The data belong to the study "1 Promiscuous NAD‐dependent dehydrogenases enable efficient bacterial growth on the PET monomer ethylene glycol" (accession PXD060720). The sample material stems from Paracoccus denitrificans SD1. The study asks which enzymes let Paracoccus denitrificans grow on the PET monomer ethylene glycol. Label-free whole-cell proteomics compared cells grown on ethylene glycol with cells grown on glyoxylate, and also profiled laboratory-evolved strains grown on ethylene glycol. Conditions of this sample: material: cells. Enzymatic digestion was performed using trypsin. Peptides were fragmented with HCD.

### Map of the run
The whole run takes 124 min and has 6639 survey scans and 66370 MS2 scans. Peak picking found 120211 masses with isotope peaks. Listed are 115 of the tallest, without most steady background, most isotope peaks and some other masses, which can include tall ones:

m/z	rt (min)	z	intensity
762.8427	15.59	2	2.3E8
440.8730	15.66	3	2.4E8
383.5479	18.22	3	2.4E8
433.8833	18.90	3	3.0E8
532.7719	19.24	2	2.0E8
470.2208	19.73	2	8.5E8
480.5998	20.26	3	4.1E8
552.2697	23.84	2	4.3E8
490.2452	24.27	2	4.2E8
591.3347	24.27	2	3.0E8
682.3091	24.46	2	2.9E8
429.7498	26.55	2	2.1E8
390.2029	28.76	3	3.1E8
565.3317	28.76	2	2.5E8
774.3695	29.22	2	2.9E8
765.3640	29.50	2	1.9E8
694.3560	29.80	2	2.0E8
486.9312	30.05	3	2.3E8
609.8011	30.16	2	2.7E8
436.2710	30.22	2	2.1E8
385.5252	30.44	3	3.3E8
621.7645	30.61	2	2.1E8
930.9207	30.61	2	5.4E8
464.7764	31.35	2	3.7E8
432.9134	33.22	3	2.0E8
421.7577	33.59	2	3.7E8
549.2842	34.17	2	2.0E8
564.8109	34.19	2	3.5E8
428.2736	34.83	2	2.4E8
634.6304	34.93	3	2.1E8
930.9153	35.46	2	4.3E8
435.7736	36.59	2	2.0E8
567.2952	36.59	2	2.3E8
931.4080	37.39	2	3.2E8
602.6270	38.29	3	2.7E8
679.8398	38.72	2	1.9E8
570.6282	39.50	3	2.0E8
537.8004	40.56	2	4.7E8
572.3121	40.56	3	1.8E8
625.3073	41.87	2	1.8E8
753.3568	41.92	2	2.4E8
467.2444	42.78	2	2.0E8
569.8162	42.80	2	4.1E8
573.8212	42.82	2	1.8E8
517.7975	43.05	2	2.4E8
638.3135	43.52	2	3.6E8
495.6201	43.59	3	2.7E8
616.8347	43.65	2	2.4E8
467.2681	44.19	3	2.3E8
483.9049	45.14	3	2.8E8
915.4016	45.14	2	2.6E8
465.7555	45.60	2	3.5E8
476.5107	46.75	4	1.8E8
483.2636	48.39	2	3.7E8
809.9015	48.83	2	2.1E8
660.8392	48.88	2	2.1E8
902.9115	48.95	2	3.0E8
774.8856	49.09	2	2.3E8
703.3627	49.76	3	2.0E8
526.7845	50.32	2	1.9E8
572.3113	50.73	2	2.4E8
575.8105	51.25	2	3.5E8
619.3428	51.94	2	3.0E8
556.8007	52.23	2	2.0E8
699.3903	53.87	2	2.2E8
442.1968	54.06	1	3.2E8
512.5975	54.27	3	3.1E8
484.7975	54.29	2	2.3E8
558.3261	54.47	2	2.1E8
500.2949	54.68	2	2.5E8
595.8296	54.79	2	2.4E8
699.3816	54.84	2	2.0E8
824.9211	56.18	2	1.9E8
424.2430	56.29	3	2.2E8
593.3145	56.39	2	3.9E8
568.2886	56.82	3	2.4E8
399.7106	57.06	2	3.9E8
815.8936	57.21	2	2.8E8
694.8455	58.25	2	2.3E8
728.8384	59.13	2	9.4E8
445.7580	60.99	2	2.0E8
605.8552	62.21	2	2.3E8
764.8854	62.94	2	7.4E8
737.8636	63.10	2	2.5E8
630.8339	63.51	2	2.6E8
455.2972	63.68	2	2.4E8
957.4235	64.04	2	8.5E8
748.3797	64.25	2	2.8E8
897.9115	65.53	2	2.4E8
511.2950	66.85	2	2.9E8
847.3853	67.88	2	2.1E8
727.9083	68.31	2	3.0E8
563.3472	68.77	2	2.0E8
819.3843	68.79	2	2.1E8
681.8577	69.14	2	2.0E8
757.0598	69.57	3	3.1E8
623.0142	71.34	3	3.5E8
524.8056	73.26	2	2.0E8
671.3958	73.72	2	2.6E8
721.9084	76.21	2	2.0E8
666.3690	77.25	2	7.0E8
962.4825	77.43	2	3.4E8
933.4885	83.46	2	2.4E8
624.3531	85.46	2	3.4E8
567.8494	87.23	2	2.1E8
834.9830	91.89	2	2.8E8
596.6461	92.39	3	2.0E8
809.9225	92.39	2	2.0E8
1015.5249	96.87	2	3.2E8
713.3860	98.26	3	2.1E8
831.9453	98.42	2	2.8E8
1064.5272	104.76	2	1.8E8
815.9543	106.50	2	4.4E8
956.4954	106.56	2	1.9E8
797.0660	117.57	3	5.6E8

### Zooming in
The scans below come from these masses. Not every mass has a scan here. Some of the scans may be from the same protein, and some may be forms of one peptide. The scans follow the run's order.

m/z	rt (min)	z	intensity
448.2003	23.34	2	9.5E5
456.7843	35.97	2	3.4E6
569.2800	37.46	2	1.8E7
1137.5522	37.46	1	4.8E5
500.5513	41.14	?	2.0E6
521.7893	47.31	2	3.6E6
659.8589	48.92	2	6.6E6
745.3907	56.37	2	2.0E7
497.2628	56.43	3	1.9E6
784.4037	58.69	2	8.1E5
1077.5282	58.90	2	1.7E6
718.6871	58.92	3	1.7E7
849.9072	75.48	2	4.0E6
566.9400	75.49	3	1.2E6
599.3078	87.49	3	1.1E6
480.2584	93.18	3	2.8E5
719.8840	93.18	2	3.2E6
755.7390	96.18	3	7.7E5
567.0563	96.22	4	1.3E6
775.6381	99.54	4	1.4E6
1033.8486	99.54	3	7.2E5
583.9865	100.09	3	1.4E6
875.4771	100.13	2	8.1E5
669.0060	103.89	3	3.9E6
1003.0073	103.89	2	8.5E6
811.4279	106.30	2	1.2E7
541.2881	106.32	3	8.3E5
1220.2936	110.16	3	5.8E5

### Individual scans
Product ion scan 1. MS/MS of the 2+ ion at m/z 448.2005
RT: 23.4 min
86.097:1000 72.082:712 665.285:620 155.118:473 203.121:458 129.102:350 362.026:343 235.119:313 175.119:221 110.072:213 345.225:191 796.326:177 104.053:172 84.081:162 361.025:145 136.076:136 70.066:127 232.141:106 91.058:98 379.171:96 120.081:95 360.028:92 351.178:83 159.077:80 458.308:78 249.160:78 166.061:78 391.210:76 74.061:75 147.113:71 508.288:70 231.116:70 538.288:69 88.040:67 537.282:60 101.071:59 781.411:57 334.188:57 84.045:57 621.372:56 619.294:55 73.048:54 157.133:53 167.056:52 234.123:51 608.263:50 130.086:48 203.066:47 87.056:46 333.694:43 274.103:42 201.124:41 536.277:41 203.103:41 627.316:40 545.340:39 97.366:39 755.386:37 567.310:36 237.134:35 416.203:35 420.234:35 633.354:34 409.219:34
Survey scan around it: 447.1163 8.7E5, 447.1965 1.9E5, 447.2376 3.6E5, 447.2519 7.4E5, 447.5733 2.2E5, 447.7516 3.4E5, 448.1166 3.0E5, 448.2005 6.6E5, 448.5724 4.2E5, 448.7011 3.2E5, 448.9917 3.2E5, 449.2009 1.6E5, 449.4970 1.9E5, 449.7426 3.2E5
Fragment annotation:
  175.119 y(1)
  608.263 y(5)
  665.285 y(6)
  796.326 y(7)
  231.116 b(2)
  203.121 a(2)
  72.082 immonium V
  87.056 immonium N
  104.053 immonium M
Putative peptide: VMGGNMMR [near certain]
Source protein: Peptidase M19, renal dipeptidase (Pden_1833, A1B336)

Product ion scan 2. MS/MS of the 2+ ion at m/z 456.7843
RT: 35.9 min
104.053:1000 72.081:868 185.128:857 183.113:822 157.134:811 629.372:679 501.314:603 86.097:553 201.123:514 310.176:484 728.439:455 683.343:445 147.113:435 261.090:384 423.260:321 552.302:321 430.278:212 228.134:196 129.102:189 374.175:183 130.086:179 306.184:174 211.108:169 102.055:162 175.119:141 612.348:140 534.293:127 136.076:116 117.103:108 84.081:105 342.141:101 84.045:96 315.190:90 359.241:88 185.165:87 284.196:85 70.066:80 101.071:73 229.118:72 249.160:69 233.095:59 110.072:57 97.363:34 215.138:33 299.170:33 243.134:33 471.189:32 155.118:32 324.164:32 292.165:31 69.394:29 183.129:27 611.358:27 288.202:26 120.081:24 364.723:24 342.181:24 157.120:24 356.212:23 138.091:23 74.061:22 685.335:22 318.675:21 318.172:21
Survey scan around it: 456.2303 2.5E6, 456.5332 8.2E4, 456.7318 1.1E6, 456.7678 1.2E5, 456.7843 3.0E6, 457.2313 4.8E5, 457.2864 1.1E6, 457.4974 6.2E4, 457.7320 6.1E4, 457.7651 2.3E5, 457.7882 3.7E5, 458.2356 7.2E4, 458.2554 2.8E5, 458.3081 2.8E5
Fragment annotation:
  175.119 y(1)
  288.202 y(2)
  359.241 y(3)
  430.278 y(4)
  501.314 y(5)
  629.372 y(6)
  315.190 y(6)(2+)
  728.439 y(7)
  364.723 y(7)(2+)
  185.128 b(2)
  284.196 b(3)
  612.348 y(6)-NH3
  356.212 y(7)-NH3(2+)
  157.134 a(2)
  228.134 int(VQ)
  299.170 int(VQA)
  72.081 immonium V
  84.045 immonium Q-NH3
  86.097 immonium L/I
  101.071 immonium Q
Putative peptide: ALVQAAALR [near certain]
Source protein: Peptidase M19, renal dipeptidase (Pden_1833, A1B336)

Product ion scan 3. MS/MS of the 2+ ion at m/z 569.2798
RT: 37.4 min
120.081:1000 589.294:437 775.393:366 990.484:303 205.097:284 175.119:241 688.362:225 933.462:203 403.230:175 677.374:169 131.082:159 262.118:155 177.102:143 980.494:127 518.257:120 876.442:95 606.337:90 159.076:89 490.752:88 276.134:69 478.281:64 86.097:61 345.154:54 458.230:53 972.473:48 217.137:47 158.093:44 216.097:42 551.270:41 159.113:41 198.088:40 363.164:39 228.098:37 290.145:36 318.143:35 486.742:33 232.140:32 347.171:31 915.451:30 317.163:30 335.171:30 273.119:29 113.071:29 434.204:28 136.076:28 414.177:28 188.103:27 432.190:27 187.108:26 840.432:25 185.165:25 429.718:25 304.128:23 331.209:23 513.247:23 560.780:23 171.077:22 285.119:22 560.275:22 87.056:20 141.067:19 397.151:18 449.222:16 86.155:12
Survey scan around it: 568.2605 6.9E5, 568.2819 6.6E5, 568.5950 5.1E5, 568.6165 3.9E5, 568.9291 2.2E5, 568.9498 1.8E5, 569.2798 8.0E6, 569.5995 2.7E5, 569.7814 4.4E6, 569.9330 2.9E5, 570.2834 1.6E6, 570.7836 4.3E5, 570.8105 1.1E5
Fragment annotation:
  175.119 y(1)
  290.145 y(2)
  403.230 y(3)
  518.257 y(4)
  589.294 y(5)
  688.362 y(6)
  775.393 y(7)
  876.442 y(8)
  933.462 y(9)
  990.484 y(10)
  205.097 b(2)
  262.118 b(3)
  363.164 b(4)
  158.093 y(1)-NH3
  273.119 y(2)-NH3
  429.718 y(8)-H2O(2+)
  915.451 y(9)-H2O
  458.230 y(9)-H2O(2+)
  972.473 y(10)-H2O
  486.742 y(10)-H2O(2+)
  345.154 b(4)-H2O
  432.190 b(5)-H2O
  177.102 a(2)
  335.171 a(4)
  560.275 precursor-H2O(2+)
  131.082 int(GT-CO)
  141.067 int(GT-H2O)
  159.076 int(GT)
  159.113 int(SV-CO)
  187.108 int(SV)
  198.088 int(GGT-H2O)
  216.097 int(GGT)
  86.097 immonium L/I
  120.081 immonium F
  560.780 precursor-H2O(2+) M+1
Putative peptide: FGGTSVADLDR [near certain]
Source protein: Aspartokinase (Pden_0862, A1B0C9)

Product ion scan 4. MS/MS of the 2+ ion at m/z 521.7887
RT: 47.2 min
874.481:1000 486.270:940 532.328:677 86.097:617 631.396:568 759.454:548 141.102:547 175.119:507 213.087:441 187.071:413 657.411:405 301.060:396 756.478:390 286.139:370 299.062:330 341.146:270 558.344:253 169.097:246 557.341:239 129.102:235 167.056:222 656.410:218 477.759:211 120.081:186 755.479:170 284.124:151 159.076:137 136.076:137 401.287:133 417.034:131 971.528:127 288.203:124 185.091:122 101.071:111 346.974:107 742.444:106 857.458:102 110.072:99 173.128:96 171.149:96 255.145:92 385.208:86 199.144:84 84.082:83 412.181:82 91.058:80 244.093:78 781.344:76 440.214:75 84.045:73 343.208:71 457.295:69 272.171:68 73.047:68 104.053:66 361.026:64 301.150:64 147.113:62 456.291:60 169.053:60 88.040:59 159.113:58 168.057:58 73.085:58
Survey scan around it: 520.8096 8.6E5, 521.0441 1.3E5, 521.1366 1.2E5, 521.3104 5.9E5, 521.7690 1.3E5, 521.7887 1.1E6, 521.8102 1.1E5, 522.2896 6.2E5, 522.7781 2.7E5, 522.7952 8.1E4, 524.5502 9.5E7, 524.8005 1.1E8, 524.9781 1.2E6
Fragment annotation:
  175.119 y(1)
  288.203 y(2)
  401.287 y(3)
  532.328 y(4)
  631.396 y(5)
  759.454 y(6)
  874.481 y(7)
  971.528 y(8)
  486.270 y(8)(2+)
  169.097 b(2)
  284.124 b(3)
  412.181 b(4)
  857.458 y(7)-NH3
  477.759 y(8)-NH3(2+)
  141.102 a(2)
  185.091 int(PD-CO)
  213.087 int(PD)
  244.093 int(DQ)
  341.146 int(PDQ)
  440.214 int(PDQV)
  84.045 immonium Q-NH3
  86.097 immonium L/I
  88.040 immonium D
  101.071 immonium Q
  104.053 immonium M
Putative peptide: APDQVMLIR [near certain]
Source protein: Peptidase M19, renal dipeptidase (Pden_1833, A1B336)

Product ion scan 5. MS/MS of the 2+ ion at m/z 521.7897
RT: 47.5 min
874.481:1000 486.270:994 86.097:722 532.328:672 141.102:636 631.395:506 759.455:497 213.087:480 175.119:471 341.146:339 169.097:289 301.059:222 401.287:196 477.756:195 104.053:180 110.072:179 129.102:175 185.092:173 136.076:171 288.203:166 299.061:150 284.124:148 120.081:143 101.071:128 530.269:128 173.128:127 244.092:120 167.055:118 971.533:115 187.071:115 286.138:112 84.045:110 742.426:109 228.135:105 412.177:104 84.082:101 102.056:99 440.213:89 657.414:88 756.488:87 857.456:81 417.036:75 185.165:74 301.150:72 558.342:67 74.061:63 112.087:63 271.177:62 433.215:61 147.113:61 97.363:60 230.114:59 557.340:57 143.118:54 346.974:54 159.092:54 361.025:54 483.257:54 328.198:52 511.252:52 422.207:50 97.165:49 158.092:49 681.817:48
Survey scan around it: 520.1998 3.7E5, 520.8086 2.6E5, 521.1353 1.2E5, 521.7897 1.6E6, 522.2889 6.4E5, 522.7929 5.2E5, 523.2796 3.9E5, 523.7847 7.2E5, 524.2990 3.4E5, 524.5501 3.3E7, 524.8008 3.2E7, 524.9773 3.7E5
The same precursor as scan 4 and at about the same time. Shared peaks include that scan's y(2), y(3), y(4), y(5), y(6), y(7), y(8) and y(8)(2+).
Fragment annotation:
  175.119 y(1)
  288.203 y(2)
  401.287 y(3)
  532.328 y(4)
  631.395 y(5)
  759.455 y(6)
  874.481 y(7)
  971.533 y(8)
  486.270 y(8)(2+)
  169.097 b(2)
  284.124 b(3)
  511.252 b(5)
  158.092 y(1)-NH3
  271.177 y(2)-NH3
  742.426 y(6)-NH3
  857.456 y(7)-NH3
  477.756 y(8)-NH3(2+)
  141.102 a(2)
  483.257 a(5)
  185.092 int(PD-CO)
  213.087 int(PD)
  228.135 int(QV)
  244.092 int(DQ)
  341.146 int(PDQ)
  440.213 int(PDQV)
  84.045 immonium Q-NH3
  86.097 immonium L/I
  101.071 immonium Q
  104.053 immonium M
  112.087 immonium R-NH3
Putative peptide: APDQVMLIR [near certain]
Source protein: Peptidase M19, renal dipeptidase (Pden_1833, A1B336)

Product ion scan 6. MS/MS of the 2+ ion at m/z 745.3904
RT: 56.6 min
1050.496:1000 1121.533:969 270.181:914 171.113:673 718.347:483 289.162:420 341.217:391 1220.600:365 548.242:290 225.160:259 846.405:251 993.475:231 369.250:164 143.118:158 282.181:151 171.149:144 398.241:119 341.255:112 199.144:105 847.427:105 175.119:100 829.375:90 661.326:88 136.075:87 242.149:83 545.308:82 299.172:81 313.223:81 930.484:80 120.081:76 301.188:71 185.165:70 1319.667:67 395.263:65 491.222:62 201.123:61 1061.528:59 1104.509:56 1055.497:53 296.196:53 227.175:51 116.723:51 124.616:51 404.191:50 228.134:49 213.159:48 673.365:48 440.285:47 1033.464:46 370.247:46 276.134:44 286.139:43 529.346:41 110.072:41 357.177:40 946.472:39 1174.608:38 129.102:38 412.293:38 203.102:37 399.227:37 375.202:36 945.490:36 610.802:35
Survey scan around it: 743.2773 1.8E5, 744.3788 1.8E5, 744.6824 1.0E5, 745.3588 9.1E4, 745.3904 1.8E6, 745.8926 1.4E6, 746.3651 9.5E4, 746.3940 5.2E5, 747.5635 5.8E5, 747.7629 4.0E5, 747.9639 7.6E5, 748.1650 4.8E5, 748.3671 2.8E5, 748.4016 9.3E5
Fragment annotation:
  175.119 y(1)
  289.162 y(2)
  404.191 y(3)
  491.222 y(4)
  548.242 y(5)
  661.326 y(6)
  718.347 y(7)
  846.405 y(8)
  993.475 y(9)
  1050.496 y(10)
  1121.533 y(11)
  1220.600 y(12)
  610.802 y(12)(2+)
  1319.667 y(13)
  171.113 b(2)
  270.181 b(3)
  369.250 b(4)
  440.285 b(5)
  829.375 y(8)-NH3
  1033.464 y(10)-NH3
  1104.509 y(11)-NH3
  143.118 a(2)
  341.255 a(4)
  412.293 a(5)
  171.149 int(VV-CO)
  199.144 int(VV)
  228.134 int(VAG)
  276.134 int(FQ)
  299.172 int(QGL)
  341.217 int(AVVA)
  375.202 int(VAGF)
  120.081 immonium F
Putative peptide: VAVVAGFQGLGSDNR [near certain]
Source protein: Aspartokinase (Pden_0862, A1B0C9)

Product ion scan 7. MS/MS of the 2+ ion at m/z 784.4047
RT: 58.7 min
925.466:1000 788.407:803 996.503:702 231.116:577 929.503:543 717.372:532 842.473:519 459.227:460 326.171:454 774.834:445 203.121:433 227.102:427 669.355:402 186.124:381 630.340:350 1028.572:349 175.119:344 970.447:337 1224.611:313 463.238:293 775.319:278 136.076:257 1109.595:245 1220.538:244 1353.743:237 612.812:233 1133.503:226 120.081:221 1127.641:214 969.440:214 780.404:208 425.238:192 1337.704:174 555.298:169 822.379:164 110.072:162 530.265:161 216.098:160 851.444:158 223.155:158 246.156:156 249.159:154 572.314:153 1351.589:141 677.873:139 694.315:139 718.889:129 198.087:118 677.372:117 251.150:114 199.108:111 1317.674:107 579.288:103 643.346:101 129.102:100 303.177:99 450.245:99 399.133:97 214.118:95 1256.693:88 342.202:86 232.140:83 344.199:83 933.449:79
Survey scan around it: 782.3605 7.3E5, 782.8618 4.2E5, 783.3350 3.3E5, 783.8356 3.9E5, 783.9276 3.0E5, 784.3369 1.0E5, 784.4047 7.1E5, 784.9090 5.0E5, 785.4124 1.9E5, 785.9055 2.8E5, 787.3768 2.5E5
Fragment annotation:
  175.119 y(1)
  630.340 y(5)
  717.372 y(6)
  788.407 y(7)
  925.466 y(8)
  463.238 y(8)(2+)
  996.503 y(9)
  1109.595 y(10)
  555.298 y(10)(2+)
  1224.611 y(11)
  612.812 y(11)(2+)
  1337.704 y(12)
  669.355 y(12)(2+)
  718.889 y(13)(2+)
  231.116 b(2)
  344.199 b(3)
  459.227 b(4)
  572.314 b(5)
  643.346 b(6)
  780.404 b(7)
  851.444 b(8)
  203.121 a(2)
  342.202 int(IDL)
  110.072 immonium H
Putative peptide: MVIDLAHASPQMVR [near certain]
Source protein: Peptidase M19, renal dipeptidase (Pden_1833, A1B336)
Probably mixed in: NVPEVVSPVVSVDAR (2+), giving b(2) 214.118, y(2) 246.156, y(8) 842.473, y(9) 929.503, y(10) 1028.572, y(11) 1127.641, y(12) 1256.693, y(13) 1353.743

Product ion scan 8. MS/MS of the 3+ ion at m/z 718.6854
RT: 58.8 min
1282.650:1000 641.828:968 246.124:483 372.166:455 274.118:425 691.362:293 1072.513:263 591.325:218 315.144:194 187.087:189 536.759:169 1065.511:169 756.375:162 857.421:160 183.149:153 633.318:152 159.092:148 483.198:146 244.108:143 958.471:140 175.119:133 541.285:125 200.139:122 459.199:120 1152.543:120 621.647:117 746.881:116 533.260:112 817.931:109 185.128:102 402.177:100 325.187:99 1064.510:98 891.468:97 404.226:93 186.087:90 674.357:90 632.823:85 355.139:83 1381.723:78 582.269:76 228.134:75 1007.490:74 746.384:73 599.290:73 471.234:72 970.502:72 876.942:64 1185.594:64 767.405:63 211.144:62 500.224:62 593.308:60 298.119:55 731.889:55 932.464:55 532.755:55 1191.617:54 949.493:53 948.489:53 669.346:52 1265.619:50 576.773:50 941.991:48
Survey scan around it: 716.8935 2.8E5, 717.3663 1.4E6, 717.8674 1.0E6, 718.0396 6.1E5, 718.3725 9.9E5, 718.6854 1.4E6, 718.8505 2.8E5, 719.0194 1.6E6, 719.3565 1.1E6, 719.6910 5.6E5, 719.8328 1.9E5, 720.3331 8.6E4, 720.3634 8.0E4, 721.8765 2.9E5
Fragment annotation:
  175.119 y(1)
  404.226 y(4)
  541.285 y(5)
  669.346 y(6)
  756.375 y(7)
  857.421 y(8)
  958.471 y(9)
  1072.513 y(10)
  536.759 y(10)(2+)
  1185.594 y(11)
  1282.650 y(12)
  641.828 y(12)(2+)
  1381.723 y(13)
  691.362 y(13)(2+)
  876.942 y(16)(2+)
  274.118 b(2)
  402.177 b(3)
  459.199 b(4)
  1265.619 y(12)-NH3
  632.823 y(12)-H2O(2+)
  633.318 y(12)-NH3(2+)
  746.384 y(14)-H2O(2+)
  746.881 y(14)-NH3(2+)
  932.464 y(17)-NH3(2+)
  1065.511 b(9)-NH3
  246.124 a(2)
  183.149 int(PI-CO)
  186.087 int(QG)
  200.139 int(QV-CO)
  211.144 int(PI)
  228.134 int(QV)
  244.108 int(GW)
  315.144 int(WQ)
  325.187 int(QVP)
  372.166 int(WQG)
  471.234 int(GWQV)
  500.224 int(QGWQ)
  159.092 immonium W
Putative peptide: SWQGWQVPINTTSQHSAAR [near certain]
Source protein: Aspartokinase (Pden_0862, A1B0C9)

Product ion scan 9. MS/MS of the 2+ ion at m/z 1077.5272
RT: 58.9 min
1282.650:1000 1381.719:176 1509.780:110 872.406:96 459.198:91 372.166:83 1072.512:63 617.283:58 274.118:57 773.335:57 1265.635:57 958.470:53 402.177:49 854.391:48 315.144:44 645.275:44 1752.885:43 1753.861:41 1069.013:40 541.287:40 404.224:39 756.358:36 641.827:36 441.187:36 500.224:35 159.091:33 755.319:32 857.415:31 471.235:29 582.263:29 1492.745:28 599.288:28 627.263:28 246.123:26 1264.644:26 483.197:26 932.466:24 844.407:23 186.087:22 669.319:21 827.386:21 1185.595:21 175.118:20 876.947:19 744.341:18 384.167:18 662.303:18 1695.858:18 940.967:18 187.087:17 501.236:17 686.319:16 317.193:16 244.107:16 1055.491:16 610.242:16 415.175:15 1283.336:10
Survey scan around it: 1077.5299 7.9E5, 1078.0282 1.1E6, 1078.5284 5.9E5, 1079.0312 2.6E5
The same neutral mass as scan 8, at another charge and at about the same time. Recurring here: scan 8's y(8), y(9), y(10), y(11), y(12), y(12)(2+), y(13) and y(16)(2+).
Fragment annotation:
  175.118 y(1)
  317.193 y(3)
  404.224 y(4)
  541.287 y(5)
  857.415 y(8)
  958.470 y(9)
  1072.512 y(10)
  1185.595 y(11)
  1282.650 y(12)
  641.827 y(12)(2+)
  1381.719 y(13)
  1509.780 y(14)
  1695.858 y(15)
  1752.885 y(16)
  876.947 y(16)(2+)
  940.967 y(17)(2+)
  274.118 b(2)
  402.177 b(3)
  459.198 b(4)
  645.275 b(5)
  773.335 b(6)
  872.406 b(7)
  1055.491 y(10)-NH3
  1264.644 y(12)-H2O
  1265.635 y(12)-NH3
  1492.745 y(14)-NH3
  932.466 y(17)-NH3(2+)
  384.167 b(3)-H2O
  441.187 b(4)-H2O
  627.263 b(5)-H2O
  755.319 b(6)-H2O
  854.391 b(7)-H2O
  246.123 a(2)
  617.283 a(5)
  844.407 a(7)
  1069.013 precursor-NH3(2+)
  186.087 int(QG)
  244.107 int(GW)
  315.144 int(WQ)
  372.166 int(WQG)
  471.235 int(GWQV)
  500.224 int(QGWQ)
  159.091 immonium W
Putative peptide: SWQGWQVPINTTSQHSAAR [near certain]
Source protein: Aspartokinase (Pden_0862, A1B0C9)

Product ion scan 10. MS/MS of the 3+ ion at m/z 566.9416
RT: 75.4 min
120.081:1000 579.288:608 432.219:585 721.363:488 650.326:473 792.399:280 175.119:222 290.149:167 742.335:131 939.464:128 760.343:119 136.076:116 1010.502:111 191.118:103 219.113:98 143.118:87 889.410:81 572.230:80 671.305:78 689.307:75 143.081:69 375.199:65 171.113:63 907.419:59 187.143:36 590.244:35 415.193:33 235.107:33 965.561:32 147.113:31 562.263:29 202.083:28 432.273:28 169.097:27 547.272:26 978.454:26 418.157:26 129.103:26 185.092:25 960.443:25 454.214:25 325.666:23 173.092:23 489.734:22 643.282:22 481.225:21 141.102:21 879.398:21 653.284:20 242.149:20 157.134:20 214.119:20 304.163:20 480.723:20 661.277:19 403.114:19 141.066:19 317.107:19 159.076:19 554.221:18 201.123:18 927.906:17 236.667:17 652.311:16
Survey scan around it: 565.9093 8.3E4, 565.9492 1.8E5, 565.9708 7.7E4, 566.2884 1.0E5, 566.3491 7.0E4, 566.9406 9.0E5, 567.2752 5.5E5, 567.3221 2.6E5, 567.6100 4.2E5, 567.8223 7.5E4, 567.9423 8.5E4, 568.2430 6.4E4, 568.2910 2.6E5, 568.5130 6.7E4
Fragment annotation:
  175.119 y(1)
  304.163 y(2)
  375.199 y(3)
  432.219 y(4)
  579.288 y(5)
  290.149 y(5)(2+)
  650.326 y(6)
  325.666 y(6)(2+)
  721.363 y(7)
  792.399 y(8)
  939.464 y(9)
  1010.502 y(10)
  202.083 b(3)
  317.107 b(4)
  418.157 b(5)
  590.244 b(7)
  689.307 b(8)
  760.343 b(9)
  907.419 b(10)
  978.454 b(11)
  415.193 y(4)-NH3
  562.263 y(5)-NH3
  572.230 b(7)-H2O
  671.305 b(8)-H2O
  742.335 b(9)-H2O
  889.410 b(10)-H2O
  960.443 b(11)-H2O
  143.081 int(AA)
  143.118 int(AV-CO)
  171.113 int(AV)
  173.092 int(TA)
  191.118 int(AF-CO)
  214.119 int(AAA)
  219.113 int(AF)
  242.149 int(AVA)
  120.081 immonium F
Putative peptide: GGSDTTAVAFAAAFGAER [near certain]
Source protein: Aspartokinase (Pden_0862, A1B0C9)

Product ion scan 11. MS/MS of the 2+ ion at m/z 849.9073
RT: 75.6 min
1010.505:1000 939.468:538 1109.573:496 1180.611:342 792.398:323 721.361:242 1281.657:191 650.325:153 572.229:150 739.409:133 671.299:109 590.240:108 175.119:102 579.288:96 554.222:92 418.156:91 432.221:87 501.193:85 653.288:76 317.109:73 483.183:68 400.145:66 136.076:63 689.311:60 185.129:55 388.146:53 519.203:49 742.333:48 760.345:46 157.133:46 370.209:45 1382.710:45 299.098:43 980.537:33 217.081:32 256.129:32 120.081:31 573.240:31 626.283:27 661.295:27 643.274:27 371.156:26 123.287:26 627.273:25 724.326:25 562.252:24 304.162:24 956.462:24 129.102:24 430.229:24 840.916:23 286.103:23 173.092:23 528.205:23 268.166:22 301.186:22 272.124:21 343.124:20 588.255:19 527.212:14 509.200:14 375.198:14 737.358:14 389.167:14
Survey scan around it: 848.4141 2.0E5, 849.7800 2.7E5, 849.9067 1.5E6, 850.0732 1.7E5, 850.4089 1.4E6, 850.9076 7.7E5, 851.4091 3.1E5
Same neutral mass as scan 10, in a different charge state and at about the same time. The peaks in common include that scan's y(3), y(4), y(5), y(6), y(7), y(8), y(9) and y(10).
Fragment annotation:
  175.119 y(1)
  304.162 y(2)
  375.198 y(3)
  432.221 y(4)
  579.288 y(5)
  650.325 y(6)
  721.361 y(7)
  792.398 y(8)
  939.468 y(9)
  1010.505 y(10)
  1109.573 y(11)
  1180.611 y(12)
  1281.657 y(13)
  1382.710 y(14)
  317.109 b(4)
  418.156 b(5)
  519.203 b(6)
  590.240 b(7)
  689.311 b(8)
  760.345 b(9)
  299.098 b(4)-H2O
  400.145 b(5)-H2O
  501.193 b(6)-H2O
  572.229 b(7)-H2O
  671.299 b(8)-H2O
  742.333 b(9)-H2O
  173.092 int(TA)
  217.081 int(DT)
  389.167 int(DTTA)
  120.081 immonium F
Putative peptide: GGSDTTAVAFAAAFGAER [near certain]
Source protein: Aspartokinase (Pden_0862, A1B0C9)

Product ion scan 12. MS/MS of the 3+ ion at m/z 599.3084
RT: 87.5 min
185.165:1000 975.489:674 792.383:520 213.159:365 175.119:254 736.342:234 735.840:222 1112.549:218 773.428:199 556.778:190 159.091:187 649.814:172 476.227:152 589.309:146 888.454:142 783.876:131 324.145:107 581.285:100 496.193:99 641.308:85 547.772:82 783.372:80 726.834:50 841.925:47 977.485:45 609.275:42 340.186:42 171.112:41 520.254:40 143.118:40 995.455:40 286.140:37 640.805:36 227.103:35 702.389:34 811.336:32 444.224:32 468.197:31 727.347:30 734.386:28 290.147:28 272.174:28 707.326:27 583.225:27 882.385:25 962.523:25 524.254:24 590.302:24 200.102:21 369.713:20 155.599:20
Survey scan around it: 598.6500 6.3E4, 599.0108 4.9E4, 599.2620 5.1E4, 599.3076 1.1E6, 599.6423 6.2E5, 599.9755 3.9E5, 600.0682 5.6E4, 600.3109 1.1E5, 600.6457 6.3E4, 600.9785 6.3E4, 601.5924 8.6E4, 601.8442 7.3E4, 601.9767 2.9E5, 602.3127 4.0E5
Fragment annotation:
  175.119 y(1)
  290.147 y(2)
  476.227 y(3)
  589.309 y(4)
  702.389 y(5)
  773.428 y(6)
  888.454 y(7)
  975.489 y(8)
  1112.549 y(9)
  556.778 y(9)(2+)
  649.814 y(10)(2+)
  707.326 y(11)(2+)
  735.840 y(12)(2+)
  792.383 y(13)(2+)
  841.925 y(14)(2+)
  213.159 b(2)
  547.772 b(10)(2+)
  640.805 y(10)-H2O(2+)
  641.308 y(10)-NH3(2+)
  726.834 y(12)-H2O(2+)
  783.372 y(13)-H2O(2+)
  783.876 y(13)-NH3(2+)
  185.165 a(2)
  143.118 int(IG-CO)
  171.112 int(IG)
  286.140 int(IGD)
  324.145 int(WH)
  496.193 int(GDWH)
  159.091 immonium W
  736.342 y(12)(2+) M+1
Putative peptide: LVIGDWHSDALLWDR [near certain]
Source protein: Peptidase M19, renal dipeptidase (Pden_1833, A1B336)

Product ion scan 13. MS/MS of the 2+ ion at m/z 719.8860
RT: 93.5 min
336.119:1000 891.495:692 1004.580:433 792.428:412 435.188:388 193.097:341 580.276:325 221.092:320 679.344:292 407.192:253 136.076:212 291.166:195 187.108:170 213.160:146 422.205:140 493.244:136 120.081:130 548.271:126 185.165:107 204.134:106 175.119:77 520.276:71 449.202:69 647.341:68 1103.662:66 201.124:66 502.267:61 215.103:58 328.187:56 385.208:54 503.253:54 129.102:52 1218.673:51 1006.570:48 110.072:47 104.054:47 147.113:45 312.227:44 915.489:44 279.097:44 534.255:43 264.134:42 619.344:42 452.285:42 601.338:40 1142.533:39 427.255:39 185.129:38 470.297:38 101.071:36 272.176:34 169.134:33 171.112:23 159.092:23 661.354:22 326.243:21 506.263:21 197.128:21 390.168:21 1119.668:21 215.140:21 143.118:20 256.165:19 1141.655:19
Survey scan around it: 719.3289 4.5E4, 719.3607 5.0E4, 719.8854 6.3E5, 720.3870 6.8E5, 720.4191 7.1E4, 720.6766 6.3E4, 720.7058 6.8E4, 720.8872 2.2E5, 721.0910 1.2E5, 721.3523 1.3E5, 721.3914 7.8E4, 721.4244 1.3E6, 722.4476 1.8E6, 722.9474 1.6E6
Fragment annotation:
  147.113 y(1)
  204.134 y(2)
  291.166 y(3)
  422.205 y(4)
  493.244 y(5)
  580.276 y(6)
  679.344 y(7)
  792.428 y(8)
  891.495 y(9)
  1004.580 y(10)
  1218.673 y(12)
  221.092 b(2)
  336.119 b(3)
  435.188 b(4)
  548.271 b(5)
  647.341 b(6)
  129.102 y(1)-H2O
  187.108 y(2)-NH3
  193.097 a(2)
  407.192 a(4)
  520.276 a(5)
  619.344 a(6)
  185.165 int(VI-CO)
  213.160 int(VI)
  215.103 int(DV)
  279.097 int(YD)
  312.227 int(VIV)
  326.243 int(IVI)
  328.187 int(DVI)
  427.255 int(DVIV)
  104.054 immonium M
  136.076 immonium Y
Putative peptide: GYDVIVIVSAMSGK [near certain]
Source protein: Aspartokinase (Pden_0862, A1B0C9)

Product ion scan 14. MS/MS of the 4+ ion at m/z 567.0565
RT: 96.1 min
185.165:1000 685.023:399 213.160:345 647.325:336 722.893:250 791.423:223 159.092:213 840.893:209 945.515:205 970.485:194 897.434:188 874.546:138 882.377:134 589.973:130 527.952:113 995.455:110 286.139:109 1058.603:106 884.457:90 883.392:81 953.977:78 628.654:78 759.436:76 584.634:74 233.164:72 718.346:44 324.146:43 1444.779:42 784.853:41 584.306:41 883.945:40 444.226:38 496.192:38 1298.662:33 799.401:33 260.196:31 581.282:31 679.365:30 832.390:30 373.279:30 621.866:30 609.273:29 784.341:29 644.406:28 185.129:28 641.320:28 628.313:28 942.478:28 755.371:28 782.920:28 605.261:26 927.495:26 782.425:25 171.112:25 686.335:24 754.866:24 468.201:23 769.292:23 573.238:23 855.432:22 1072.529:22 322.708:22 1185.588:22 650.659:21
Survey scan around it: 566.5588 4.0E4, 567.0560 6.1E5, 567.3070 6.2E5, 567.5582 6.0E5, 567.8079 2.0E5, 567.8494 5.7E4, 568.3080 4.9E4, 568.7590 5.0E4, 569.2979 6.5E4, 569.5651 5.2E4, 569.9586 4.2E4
Relative to scan 12, the neutral mass is about 469.29 Da heavier. Recurring here: that scan's b(2). Shifted by that mass: that scan's y(1) to 644.406 (y(5) here), y(2) to 759.436 (y(6) here), y(3) to 945.515 (y(7) here), y(4) to 1058.603 (y(8) here), y(8) to 1444.779 (y(12) here).
Fragment annotation:
  260.196 y(2)
  373.279 y(3)
  644.406 y(5)
  322.708 y(5)(2+)
  759.436 y(6)
  945.515 y(7)
  1058.603 y(8)
  621.866 y(10)(2+)
  679.365 y(11)(2+)
  1444.779 y(12)
  722.893 y(12)(2+)
  791.423 y(13)(2+)
  527.952 y(13)(3+)
  884.457 y(14)(2+)
  589.973 y(14)(3+)
  628.313 y(15)(3+)
  970.485 y(16)(2+)
  647.325 y(16)(3+)
  685.023 y(17)(3+)
  213.160 b(2)
  927.495 y(7)-H2O
  782.425 y(13)-H2O(2+)
  782.920 y(13)-NH3(2+)
  185.165 a(2)
  171.112 int(IG)
  185.129 int(AL)
  286.139 int(IGD)
  324.146 int(WH)
  496.192 int(GDWH)
  573.238 int(WDRD)
  159.092 immonium W
Putative peptide: LVIGDWHSDALLWDRDLLK [near certain]
Source protein: Peptidase M19, renal dipeptidase (Pden_1833, A1B336)

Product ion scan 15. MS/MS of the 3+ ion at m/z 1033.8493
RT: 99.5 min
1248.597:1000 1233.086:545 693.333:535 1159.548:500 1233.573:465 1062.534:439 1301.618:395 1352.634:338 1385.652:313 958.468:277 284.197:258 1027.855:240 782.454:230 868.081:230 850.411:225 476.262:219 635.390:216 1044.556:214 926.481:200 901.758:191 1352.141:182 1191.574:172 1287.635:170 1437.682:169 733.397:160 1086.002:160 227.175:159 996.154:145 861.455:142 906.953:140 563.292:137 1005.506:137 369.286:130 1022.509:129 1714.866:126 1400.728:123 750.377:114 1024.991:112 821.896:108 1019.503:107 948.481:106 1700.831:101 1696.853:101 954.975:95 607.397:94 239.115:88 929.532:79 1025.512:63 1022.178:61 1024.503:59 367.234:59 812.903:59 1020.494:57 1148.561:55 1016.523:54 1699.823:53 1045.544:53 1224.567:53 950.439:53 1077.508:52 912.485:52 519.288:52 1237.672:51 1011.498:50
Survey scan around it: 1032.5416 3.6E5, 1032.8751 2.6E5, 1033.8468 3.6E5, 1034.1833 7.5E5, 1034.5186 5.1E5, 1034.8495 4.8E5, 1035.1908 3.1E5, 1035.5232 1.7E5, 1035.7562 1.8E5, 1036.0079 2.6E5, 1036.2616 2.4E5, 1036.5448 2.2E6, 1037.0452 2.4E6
Fragment annotation:
  476.262 y(4)
  563.292 y(5)
  733.397 y(7)
  861.455 y(9)
  948.481 y(10)
  1005.506 y(11)
  1062.534 y(12)
  1191.574 y(13)
  1248.597 y(14)
  1385.652 y(15)
  693.333 y(15)(2+)
  821.896 y(18)(2+)
  1699.823 y(19)
  850.411 y(19)(2+)
  906.953 y(20)(2+)
  1086.002 y(23)(2+)
  1159.548 y(24)(2+)
  1233.086 y(25)(2+)
  1301.618 y(26)(2+)
  1352.141 y(27)(2+)
  996.154 y(30)(3+)
  227.175 b(2)
  284.197 b(3)
  635.390 b(6)
  782.454 b(7)
  929.532 b(8)
  1044.556 b(9)
  1287.635 b(11)
  1400.728 b(12)
  1714.866 b(16)
  926.481 b(17)(2+)
  954.975 b(18)(2+)
  1019.503 b(19)(2+)
  1148.561 b(23)(2+)
  812.903 y(18)-H2O(2+)
  1077.508 y(23)-NH3(2+)
  1224.567 y(25)-NH3(2+)
  1696.853 b(16)-H2O
  1352.634 b(28)-NH3(2+)
  1027.855 precursor-H2O(3+)
  239.115 int(TH)
  1700.831 y(19) M+1
Putative peptide: LLGLTHFFDNELGGSLHGEGGSGAGLSPFGR [near certain]
Source protein: Peptidase M19, renal dipeptidase (Pden_1833, A1B336)

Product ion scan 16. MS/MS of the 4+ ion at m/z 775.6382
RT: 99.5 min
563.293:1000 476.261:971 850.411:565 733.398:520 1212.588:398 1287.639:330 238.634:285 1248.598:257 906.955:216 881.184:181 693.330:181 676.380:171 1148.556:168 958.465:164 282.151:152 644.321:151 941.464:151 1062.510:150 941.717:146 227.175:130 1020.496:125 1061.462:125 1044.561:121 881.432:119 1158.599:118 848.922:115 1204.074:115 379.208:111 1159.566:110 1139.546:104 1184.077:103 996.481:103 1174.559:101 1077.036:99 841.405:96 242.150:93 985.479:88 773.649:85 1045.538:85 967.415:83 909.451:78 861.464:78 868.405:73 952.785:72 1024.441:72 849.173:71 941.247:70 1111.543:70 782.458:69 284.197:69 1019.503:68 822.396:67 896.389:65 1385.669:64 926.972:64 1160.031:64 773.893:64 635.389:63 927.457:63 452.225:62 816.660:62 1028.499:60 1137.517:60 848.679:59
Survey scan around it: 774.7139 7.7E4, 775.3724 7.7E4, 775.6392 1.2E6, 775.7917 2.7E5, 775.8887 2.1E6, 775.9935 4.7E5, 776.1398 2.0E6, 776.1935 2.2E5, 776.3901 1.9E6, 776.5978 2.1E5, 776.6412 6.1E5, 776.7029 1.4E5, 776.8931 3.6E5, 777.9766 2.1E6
Same neutral mass as scan 15, at another charge and at about the same time. Shared peaks include that scan's y(5), y(7), y(9), y(14), y(15), y(15)(2+), y(19)(2+) and y(20)(2+).
Fragment annotation:
  379.208 y(3)
  476.261 y(4)
  238.634 y(4)(2+)
  563.293 y(5)
  282.151 y(5)(2+)
  676.380 y(6)
  733.398 y(7)
  861.464 y(9)
  1248.598 y(14)
  1385.669 y(15)
  693.330 y(15)(2+)
  850.411 y(19)(2+)
  906.955 y(20)(2+)
  1028.499 y(22)(2+)
  822.396 y(25)(3+)
  958.465 y(29)(3+)
  227.175 b(2)
  284.197 b(3)
  635.389 b(6)
  782.458 b(7)
  1044.561 b(9)
  1158.599 b(10)
  1287.639 b(11)
  644.321 b(11)(2+)
  1019.503 b(19)(2+)
  1148.556 b(23)(2+)
  1184.077 b(24)(2+)
  1212.588 b(25)(2+)
  1174.559 y(13)-NH3
  841.405 y(19)-H2O(2+)
  1111.543 b(22)-NH3(2+)
  1139.546 b(23)-H2O(2+)
  1204.074 b(25)-NH3(2+)
  242.150 int(AGL)
Putative peptide: LLGLTHFFDNELGGSLHGEGGSGAGLSPFGR [near certain]
Source protein: Peptidase M19, renal dipeptidase (Pden_1833, A1B336)

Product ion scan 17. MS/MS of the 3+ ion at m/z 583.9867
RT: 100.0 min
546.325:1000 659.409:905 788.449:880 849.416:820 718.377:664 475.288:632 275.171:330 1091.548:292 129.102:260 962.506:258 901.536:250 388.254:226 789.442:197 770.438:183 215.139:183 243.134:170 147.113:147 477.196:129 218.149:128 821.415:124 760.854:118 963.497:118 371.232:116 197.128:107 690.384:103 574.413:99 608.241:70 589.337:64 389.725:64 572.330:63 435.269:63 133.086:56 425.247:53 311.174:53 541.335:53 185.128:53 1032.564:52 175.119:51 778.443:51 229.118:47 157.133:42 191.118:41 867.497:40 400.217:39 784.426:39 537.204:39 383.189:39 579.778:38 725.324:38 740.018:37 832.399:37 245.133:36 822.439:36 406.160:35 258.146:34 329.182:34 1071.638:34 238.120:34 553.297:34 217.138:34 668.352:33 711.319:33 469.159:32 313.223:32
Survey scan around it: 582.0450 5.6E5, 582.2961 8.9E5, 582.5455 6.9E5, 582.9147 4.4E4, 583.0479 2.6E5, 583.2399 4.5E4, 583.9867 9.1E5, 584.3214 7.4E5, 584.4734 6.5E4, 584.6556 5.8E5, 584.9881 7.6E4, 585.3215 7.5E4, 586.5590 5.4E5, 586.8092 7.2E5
Fragment annotation:
  147.113 y(1)
  218.149 y(2)
  275.171 y(3)
  388.254 y(4)
  475.288 y(5)
  546.325 y(6)
  659.409 y(7)
  788.449 y(8)
  901.536 y(9)
  313.223 b(3)
  589.337 b(5)
  718.377 b(6)
  849.416 b(7)
  962.506 b(8)
  1091.548 b(9)
  129.102 y(1)-H2O
  258.146 y(3)-NH3
  371.232 y(4)-NH3
  770.438 y(8)-H2O
  832.399 b(7)-NH3
  690.384 a(6)
  157.133 int(IA-CO)
  185.128 int(IA)
  215.139 int(LE-CO)
  217.138 int(ML-CO)
  243.134 int(LE)
  245.133 int(ML)
  329.182 int(ASLG)
  406.160 int(FEE)
  477.196 int(AFEE)
  537.204 int(FEEM)
Putative peptide: KIAFEEMLELASLGAK [near certain]
Source protein: Aspartokinase (Pden_0862, A1B0C9)

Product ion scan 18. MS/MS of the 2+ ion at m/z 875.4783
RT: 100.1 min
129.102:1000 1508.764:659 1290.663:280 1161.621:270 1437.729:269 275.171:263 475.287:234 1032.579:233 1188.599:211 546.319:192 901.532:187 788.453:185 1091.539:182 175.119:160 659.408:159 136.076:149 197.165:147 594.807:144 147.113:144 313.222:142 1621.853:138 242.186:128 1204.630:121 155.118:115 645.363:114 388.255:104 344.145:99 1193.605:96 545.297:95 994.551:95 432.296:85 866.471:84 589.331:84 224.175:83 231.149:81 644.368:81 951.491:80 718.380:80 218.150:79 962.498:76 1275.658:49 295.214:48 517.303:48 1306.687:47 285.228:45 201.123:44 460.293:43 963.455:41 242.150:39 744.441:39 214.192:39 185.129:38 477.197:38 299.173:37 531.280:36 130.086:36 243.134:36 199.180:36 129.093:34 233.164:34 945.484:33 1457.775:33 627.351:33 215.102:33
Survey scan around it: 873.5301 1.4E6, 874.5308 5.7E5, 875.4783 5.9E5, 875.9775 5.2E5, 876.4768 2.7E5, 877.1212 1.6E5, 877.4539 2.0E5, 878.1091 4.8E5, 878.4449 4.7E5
The same neutral mass as scan 17, in a different charge state and at about the same time. Shared peaks include scan 17's y(2), y(3), y(4), y(5), y(6), y(7), y(8) and y(9).
Fragment annotation:
  147.113 y(1)
  218.150 y(2)
  275.171 y(3)
  388.255 y(4)
  475.287 y(5)
  546.319 y(6)
  659.408 y(7)
  788.453 y(8)
  901.532 y(9)
  1032.579 y(10)
  1161.621 y(11)
  1290.663 y(12)
  1437.729 y(13)
  1508.764 y(14)
  1621.853 y(15)
  242.186 b(2)
  313.222 b(3)
  460.293 b(4)
  589.331 b(5)
  718.380 b(6)
  962.498 b(8)
  1091.539 b(9)
  1204.630 b(10)
  1275.658 b(11)
  129.102 y(1)-H2O
  130.086 y(1)-NH3
  201.123 y(2)-NH3
  224.175 b(2)-H2O
  295.214 b(3)-H2O
  945.484 b(8)-NH3
  1457.775 b(13)-H2O
  214.192 a(2)
  285.228 a(3)
  432.296 a(4)
  866.471 precursor-H2O(2+)
  185.129 int(IA)
  242.150 int(LGA)
  243.134 int(LE)
  477.197 int(AFEE)
Putative peptide: KIAFEEMLELASLGAK [near certain]
Source protein: Aspartokinase (Pden_0862, A1B0C9)

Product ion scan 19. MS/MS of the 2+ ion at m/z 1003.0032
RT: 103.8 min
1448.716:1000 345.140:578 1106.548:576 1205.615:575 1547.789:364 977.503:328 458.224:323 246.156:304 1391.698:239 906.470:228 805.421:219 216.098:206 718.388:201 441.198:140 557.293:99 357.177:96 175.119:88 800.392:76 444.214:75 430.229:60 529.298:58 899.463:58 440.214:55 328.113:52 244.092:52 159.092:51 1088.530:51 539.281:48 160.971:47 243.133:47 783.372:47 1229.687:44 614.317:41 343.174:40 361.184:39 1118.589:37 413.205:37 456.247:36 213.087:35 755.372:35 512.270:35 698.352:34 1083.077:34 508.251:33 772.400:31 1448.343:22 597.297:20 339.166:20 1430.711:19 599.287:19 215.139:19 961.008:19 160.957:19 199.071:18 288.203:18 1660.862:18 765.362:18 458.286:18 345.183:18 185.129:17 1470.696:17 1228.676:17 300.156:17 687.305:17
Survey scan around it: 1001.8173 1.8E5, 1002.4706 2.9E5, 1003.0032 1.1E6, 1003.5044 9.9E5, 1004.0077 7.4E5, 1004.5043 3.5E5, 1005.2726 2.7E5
Fragment annotation:
  175.119 y(1)
  246.156 y(2)
  361.184 y(3)
  508.251 y(4)
  718.388 y(6)
  805.421 y(7)
  906.470 y(8)
  977.503 y(9)
  1106.548 y(10)
  1205.615 y(11)
  1391.698 y(12)
  1448.716 y(13)
  1547.789 y(14)
  1660.862 y(15)
  216.098 b(2)
  345.140 b(3)
  458.224 b(4)
  557.293 b(5)
  614.317 b(6)
  800.392 b(7)
  899.463 b(8)
  343.174 y(3)-H2O
  1088.530 y(10)-H2O
  1430.711 y(13)-H2O
  199.071 b(2)-NH3
  328.113 b(3)-NH3
  440.214 b(4)-H2O
  441.198 b(4)-NH3
  539.281 b(5)-H2O
  783.372 b(7)-NH3
  430.229 a(4)
  529.298 a(5)
  772.400 a(7)
  215.139 int(EL-CO)
  243.133 int(EL)
  244.092 int(NE)
  300.156 int(VEA)
  339.166 int(NEL-H2O)
  357.177 int(NEL)
  456.247 int(NELV)
  159.092 immonium W
Putative peptide: TNELVGWVEATSPLFDAR [near certain]
Source protein: Aspartokinase (Pden_0862, A1B0C9)

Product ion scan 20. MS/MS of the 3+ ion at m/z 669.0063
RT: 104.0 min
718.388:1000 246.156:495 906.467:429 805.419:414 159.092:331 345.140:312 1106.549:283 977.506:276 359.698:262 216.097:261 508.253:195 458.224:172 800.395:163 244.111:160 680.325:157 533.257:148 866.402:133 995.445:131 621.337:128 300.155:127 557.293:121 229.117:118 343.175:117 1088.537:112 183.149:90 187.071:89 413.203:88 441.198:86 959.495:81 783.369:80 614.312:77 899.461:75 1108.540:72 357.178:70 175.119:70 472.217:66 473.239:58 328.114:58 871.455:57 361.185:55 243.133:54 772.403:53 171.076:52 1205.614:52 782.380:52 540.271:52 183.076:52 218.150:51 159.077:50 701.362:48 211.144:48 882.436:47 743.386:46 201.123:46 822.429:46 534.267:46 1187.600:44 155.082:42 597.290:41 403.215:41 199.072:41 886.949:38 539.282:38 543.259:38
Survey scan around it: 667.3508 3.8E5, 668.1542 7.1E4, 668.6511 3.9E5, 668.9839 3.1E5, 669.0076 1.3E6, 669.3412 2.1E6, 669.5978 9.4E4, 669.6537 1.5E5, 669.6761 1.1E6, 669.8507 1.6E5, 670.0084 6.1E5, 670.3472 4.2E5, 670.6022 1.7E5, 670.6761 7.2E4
Same neutral mass as scan 19, in a different charge state and at about the same time. Shared peaks include scan 19's y(3), y(4), y(6), y(7), y(8), y(9), y(10) and y(11).
Fragment annotation:
  175.119 y(1)
  246.156 y(2)
  361.185 y(3)
  508.253 y(4)
  621.337 y(5)
  718.388 y(6)
  359.698 y(6)(2+)
  805.419 y(7)
  403.215 y(7)(2+)
  906.467 y(8)
  977.506 y(9)
  1106.549 y(10)
  1205.614 y(11)
  216.097 b(2)
  345.140 b(3)
  458.224 b(4)
  557.293 b(5)
  614.312 b(6)
  800.395 b(7)
  899.461 b(8)
  343.175 y(3)-H2O
  701.362 y(6)-NH3
  959.495 y(9)-H2O
  1088.537 y(10)-H2O
  1187.600 y(11)-H2O
  822.429 y(15)-NH3(2+)
  886.949 y(16)-NH3(2+)
  199.072 b(2)-NH3
  328.114 b(3)-NH3
  441.198 b(4)-NH3
  539.282 b(5)-H2O
  540.271 b(5)-NH3
  597.290 b(6)-NH3
  782.380 b(7)-H2O
  783.369 b(7)-NH3
  882.436 b(8)-NH3
  772.403 a(7)
  159.077 int(DA-CO)
  183.149 int(PL-CO)
  187.071 int(DA)
  201.123 int(VE-CO)
  211.144 int(PL)
  229.117 int(VE)
  243.133 int(EL)
  300.155 int(VEA)
  357.178 int(NEL)
  472.217 int(GWVE)
  473.239 int(PLFD)
  159.092 immonium W
Putative peptide: TNELVGWVEATSPLFDAR [near certain]
Source protein: Aspartokinase (Pden_0862, A1B0C9)

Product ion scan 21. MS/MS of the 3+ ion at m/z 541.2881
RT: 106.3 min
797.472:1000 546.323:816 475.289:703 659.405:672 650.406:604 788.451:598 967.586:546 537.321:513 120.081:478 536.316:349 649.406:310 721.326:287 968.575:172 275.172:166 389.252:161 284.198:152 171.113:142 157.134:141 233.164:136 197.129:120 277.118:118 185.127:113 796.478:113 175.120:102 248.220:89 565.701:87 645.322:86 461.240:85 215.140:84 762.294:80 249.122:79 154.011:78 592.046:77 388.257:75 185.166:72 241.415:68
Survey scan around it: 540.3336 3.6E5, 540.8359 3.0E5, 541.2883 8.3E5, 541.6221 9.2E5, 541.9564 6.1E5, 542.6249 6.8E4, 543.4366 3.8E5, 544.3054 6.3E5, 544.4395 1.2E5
Relative to scan 17, the neutral mass is about 128.10 Da lighter. The peaks in common include scan 17's y(3), y(4), y(5), y(6), y(7) and y(8). Shifted by that mass: that scan's b(3) to 185.127 (b(2) here), b(5) to 461.240 (b(4) here), b(7) to 721.326 (b(6) here).
Fragment annotation:
  275.172 y(3)
  388.257 y(4)
  475.289 y(5)
  546.323 y(6)
  659.405 y(7)
  788.451 y(8)
  185.127 b(2)
  461.240 b(4)
  721.326 b(6)
  157.134 a(2)
  249.122 int(FE-CO)
  277.118 int(FE)
  120.081 immonium F
Putative peptide: IAFEEMLELASLGAK [near certain]
Source protein: Aspartokinase (Pden_0862, A1B0C9)
Probably mixed in: LGLFLFTLR (2+), giving b(2) 171.113, y(1) 175.120, b(3) 284.198, y(3) 389.252, y(4) 536.316, y(5) 649.406

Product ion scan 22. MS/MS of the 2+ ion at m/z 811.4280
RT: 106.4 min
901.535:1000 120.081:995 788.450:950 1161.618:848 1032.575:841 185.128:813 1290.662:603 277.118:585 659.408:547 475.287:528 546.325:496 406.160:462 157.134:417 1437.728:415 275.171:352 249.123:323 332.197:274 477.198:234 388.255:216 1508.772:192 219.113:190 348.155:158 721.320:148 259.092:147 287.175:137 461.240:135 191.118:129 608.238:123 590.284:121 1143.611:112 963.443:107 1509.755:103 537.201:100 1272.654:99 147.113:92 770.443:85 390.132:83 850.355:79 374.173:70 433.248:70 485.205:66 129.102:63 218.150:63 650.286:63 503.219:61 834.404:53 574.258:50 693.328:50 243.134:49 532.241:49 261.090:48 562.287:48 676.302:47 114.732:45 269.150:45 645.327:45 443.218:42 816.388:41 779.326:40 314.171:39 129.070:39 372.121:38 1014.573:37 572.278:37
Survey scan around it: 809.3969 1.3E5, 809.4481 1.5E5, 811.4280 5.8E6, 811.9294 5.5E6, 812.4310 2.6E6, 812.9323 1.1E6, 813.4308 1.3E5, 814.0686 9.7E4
Same neutral mass as scan 21, at another charge and at about the same time. The peaks in common include that scan's b(4), b(6), y(3), y(4), y(5), y(6), y(7) and y(8).
Fragment annotation:
  147.113 y(1)
  218.150 y(2)
  275.171 y(3)
  388.255 y(4)
  475.287 y(5)
  546.325 y(6)
  659.408 y(7)
  788.450 y(8)
  901.535 y(9)
  1032.575 y(10)
  1161.618 y(11)
  1290.662 y(12)
  1437.728 y(13)
  1508.772 y(14)
  185.128 b(2)
  332.197 b(3)
  461.240 b(4)
  590.284 b(5)
  721.320 b(6)
  834.404 b(7)
  963.443 b(8)
  129.102 y(1)-H2O
  770.443 y(8)-H2O
  1014.573 y(10)-H2O
  1143.611 y(11)-H2O
  1272.654 y(12)-H2O
  816.388 b(7)-H2O
  157.134 a(2)
  562.287 a(5)
  693.328 a(6)
  191.118 int(AF-CO)
  219.113 int(AF)
  243.134 int(LE)
  249.123 int(FE-CO)
  259.092 int(EE)
  261.090 int(EM)
  277.118 int(FE)
  314.171 int(ELA)
  348.155 int(AFE)
  372.121 int(EEM-H2O)
  374.173 int(EML)
  390.132 int(EEM)
  406.160 int(FEE)
  477.198 int(AFEE)
  503.219 int(EEML)
  537.201 int(FEEM)
  120.081 immonium F
Putative peptide: IAFEEMLELASLGAK [near certain]
Source protein: Aspartokinase (Pden_0862, A1B0C9)

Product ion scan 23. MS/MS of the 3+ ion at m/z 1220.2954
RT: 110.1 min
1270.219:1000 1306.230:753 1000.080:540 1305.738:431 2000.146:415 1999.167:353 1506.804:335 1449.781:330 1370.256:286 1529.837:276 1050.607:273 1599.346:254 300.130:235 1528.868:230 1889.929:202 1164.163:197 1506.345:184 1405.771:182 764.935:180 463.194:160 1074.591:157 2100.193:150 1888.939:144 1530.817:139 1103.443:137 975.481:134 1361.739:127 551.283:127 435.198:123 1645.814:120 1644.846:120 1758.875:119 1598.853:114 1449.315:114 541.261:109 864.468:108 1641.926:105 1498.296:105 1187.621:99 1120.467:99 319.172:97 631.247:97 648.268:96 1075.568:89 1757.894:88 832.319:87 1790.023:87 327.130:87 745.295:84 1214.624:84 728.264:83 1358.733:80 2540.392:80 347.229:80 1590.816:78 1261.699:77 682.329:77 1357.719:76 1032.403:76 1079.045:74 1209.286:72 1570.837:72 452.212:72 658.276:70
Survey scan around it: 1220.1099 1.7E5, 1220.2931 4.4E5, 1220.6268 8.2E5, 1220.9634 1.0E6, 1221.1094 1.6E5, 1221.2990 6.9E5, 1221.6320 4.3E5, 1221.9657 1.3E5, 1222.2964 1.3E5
Fragment annotation:
  347.229 y(3)
  864.468 y(7)
  1074.591 y(9)
  1528.868 y(13)
  764.935 y(13)(2+)
  1641.926 y(14)
  1999.167 y(17)
  1000.080 y(17)(2+)
  2100.193 y(18)
  1050.607 y(18)(2+)
  1164.163 y(20)(2+)
  1270.219 y(22)(2+)
  1305.738 y(23)(2+)
  1370.256 y(24)(2+)
  1405.771 y(25)(2+)
  1598.853 y(29)(2+)
  300.130 b(3)
  463.194 b(4)
  648.268 b(6)
  1120.467 b(11)
  1261.699 y(22)-NH3(2+)
  1361.739 y(24)-NH3(2+)
  631.247 b(6)-NH3
  745.295 b(7)-NH3
  832.319 b(8)-NH3
  1032.403 b(10)-NH3
  1103.443 b(11)-NH3
  435.198 a(4)
  1214.624 precursor-NH3(3+)
  327.130 int(PDN)
  541.261 int(PDNIT)
  1306.230 y(23)(2+) M+1
  1599.346 y(29)(2+) M+1
Putative peptide: GQNYGQNSAEAPDNITPLFIGQLRPLPSWFSLK [very likely]
Source protein: Peptidase M19, renal dipeptidase (Pden_1833, A1B336)
Probably mixed in: APDPAVMLDGDGILVVDDLVDSGR (2+), giving y(3) 319.172, b(5) 452.212, b(6) 551.283, b(7) 682.329, y(9) 975.481, y(11) 1187.621, y(17) 1757.894, y(18) 1888.939

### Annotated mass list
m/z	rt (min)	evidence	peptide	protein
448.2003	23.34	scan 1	VMGGNMMR	Peptidase M19, renal dipeptidase (A1B336)
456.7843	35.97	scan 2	ALVQAAALR	Peptidase M19, renal dipeptidase (A1B336)
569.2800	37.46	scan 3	FGGTSVADLDR	Aspartokinase (A1B0C9)
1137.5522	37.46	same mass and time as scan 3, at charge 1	FGGTSVADLDR	Aspartokinase (A1B0C9)
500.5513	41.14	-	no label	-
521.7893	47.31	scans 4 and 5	APDQVMLIR	Peptidase M19, renal dipeptidase (A1B336)
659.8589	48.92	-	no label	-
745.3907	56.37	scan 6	VAVVAGFQGLGSDNR	Aspartokinase (A1B0C9)
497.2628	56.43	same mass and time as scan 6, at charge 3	VAVVAGFQGLGSDNR	Aspartokinase (A1B0C9)
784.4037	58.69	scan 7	MVIDLAHASPQMVR	Peptidase M19, renal dipeptidase (A1B336)
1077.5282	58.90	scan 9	SWQGWQVPINTTSQHSAAR	Aspartokinase (A1B0C9)
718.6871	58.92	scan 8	SWQGWQVPINTTSQHSAAR	Aspartokinase (A1B0C9)
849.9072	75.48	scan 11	GGSDTTAVAFAAAFGAER	Aspartokinase (A1B0C9)
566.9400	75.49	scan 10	GGSDTTAVAFAAAFGAER	Aspartokinase (A1B0C9)
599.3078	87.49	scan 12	LVIGDWHSDALLWDR	Peptidase M19, renal dipeptidase (A1B336)
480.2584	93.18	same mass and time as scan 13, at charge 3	GYDVIVIVSAMSGK	Aspartokinase (A1B0C9)
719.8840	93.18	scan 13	GYDVIVIVSAMSGK	Aspartokinase (A1B0C9)
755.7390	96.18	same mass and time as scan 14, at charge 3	LVIGDWHSDALLWDRDLLK	Peptidase M19, renal dipeptidase (A1B336)
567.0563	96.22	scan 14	LVIGDWHSDALLWDRDLLK	Peptidase M19, renal dipeptidase (A1B336)
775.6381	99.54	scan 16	LLGLTHFFDNELGGSLHGEGGSGAGLSPFGR	Peptidase M19, renal dipeptidase (A1B336)
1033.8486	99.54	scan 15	LLGLTHFFDNELGGSLHGEGGSGAGLSPFGR	Peptidase M19, renal dipeptidase (A1B336)
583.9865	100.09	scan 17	KIAFEEMLELASLGAK	Aspartokinase (A1B0C9)
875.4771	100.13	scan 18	KIAFEEMLELASLGAK	Aspartokinase (A1B0C9)
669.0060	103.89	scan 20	TNELVGWVEATSPLFDAR	Aspartokinase (A1B0C9)
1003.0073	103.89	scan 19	TNELVGWVEATSPLFDAR	Aspartokinase (A1B0C9)
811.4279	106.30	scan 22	IAFEEMLELASLGAK	Aspartokinase (A1B0C9)
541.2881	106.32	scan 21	IAFEEMLELASLGAK	Aspartokinase (A1B0C9)
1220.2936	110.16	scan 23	GQNYGQNSAEAPDNITPLFIGQLRPLPSWFSLK	Peptidase M19, renal dipeptidase (A1B336)

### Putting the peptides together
- Scans 1, 2, 4, 5, 7, 12, 14, 15, 16 and 23: 8 peptides of Peptidase M19, renal dipeptidase (Pden_1833, A1B336). These scans cover residues 58-76, 107-139, 142-150, 156-164, 212-242, 253-266 and 380-387 of its 393 residues.
- Scans 3, 6, 8, 9, 10, 11, 13, 17, 18, 19, 20, 21 and 22: 8 peptides of Aspartokinase (Pden_0862, A1B0C9). These scans cover residues 8-18, 33-64, 94-112, 131-145, 152-169 and 195-210 of its 418 residues.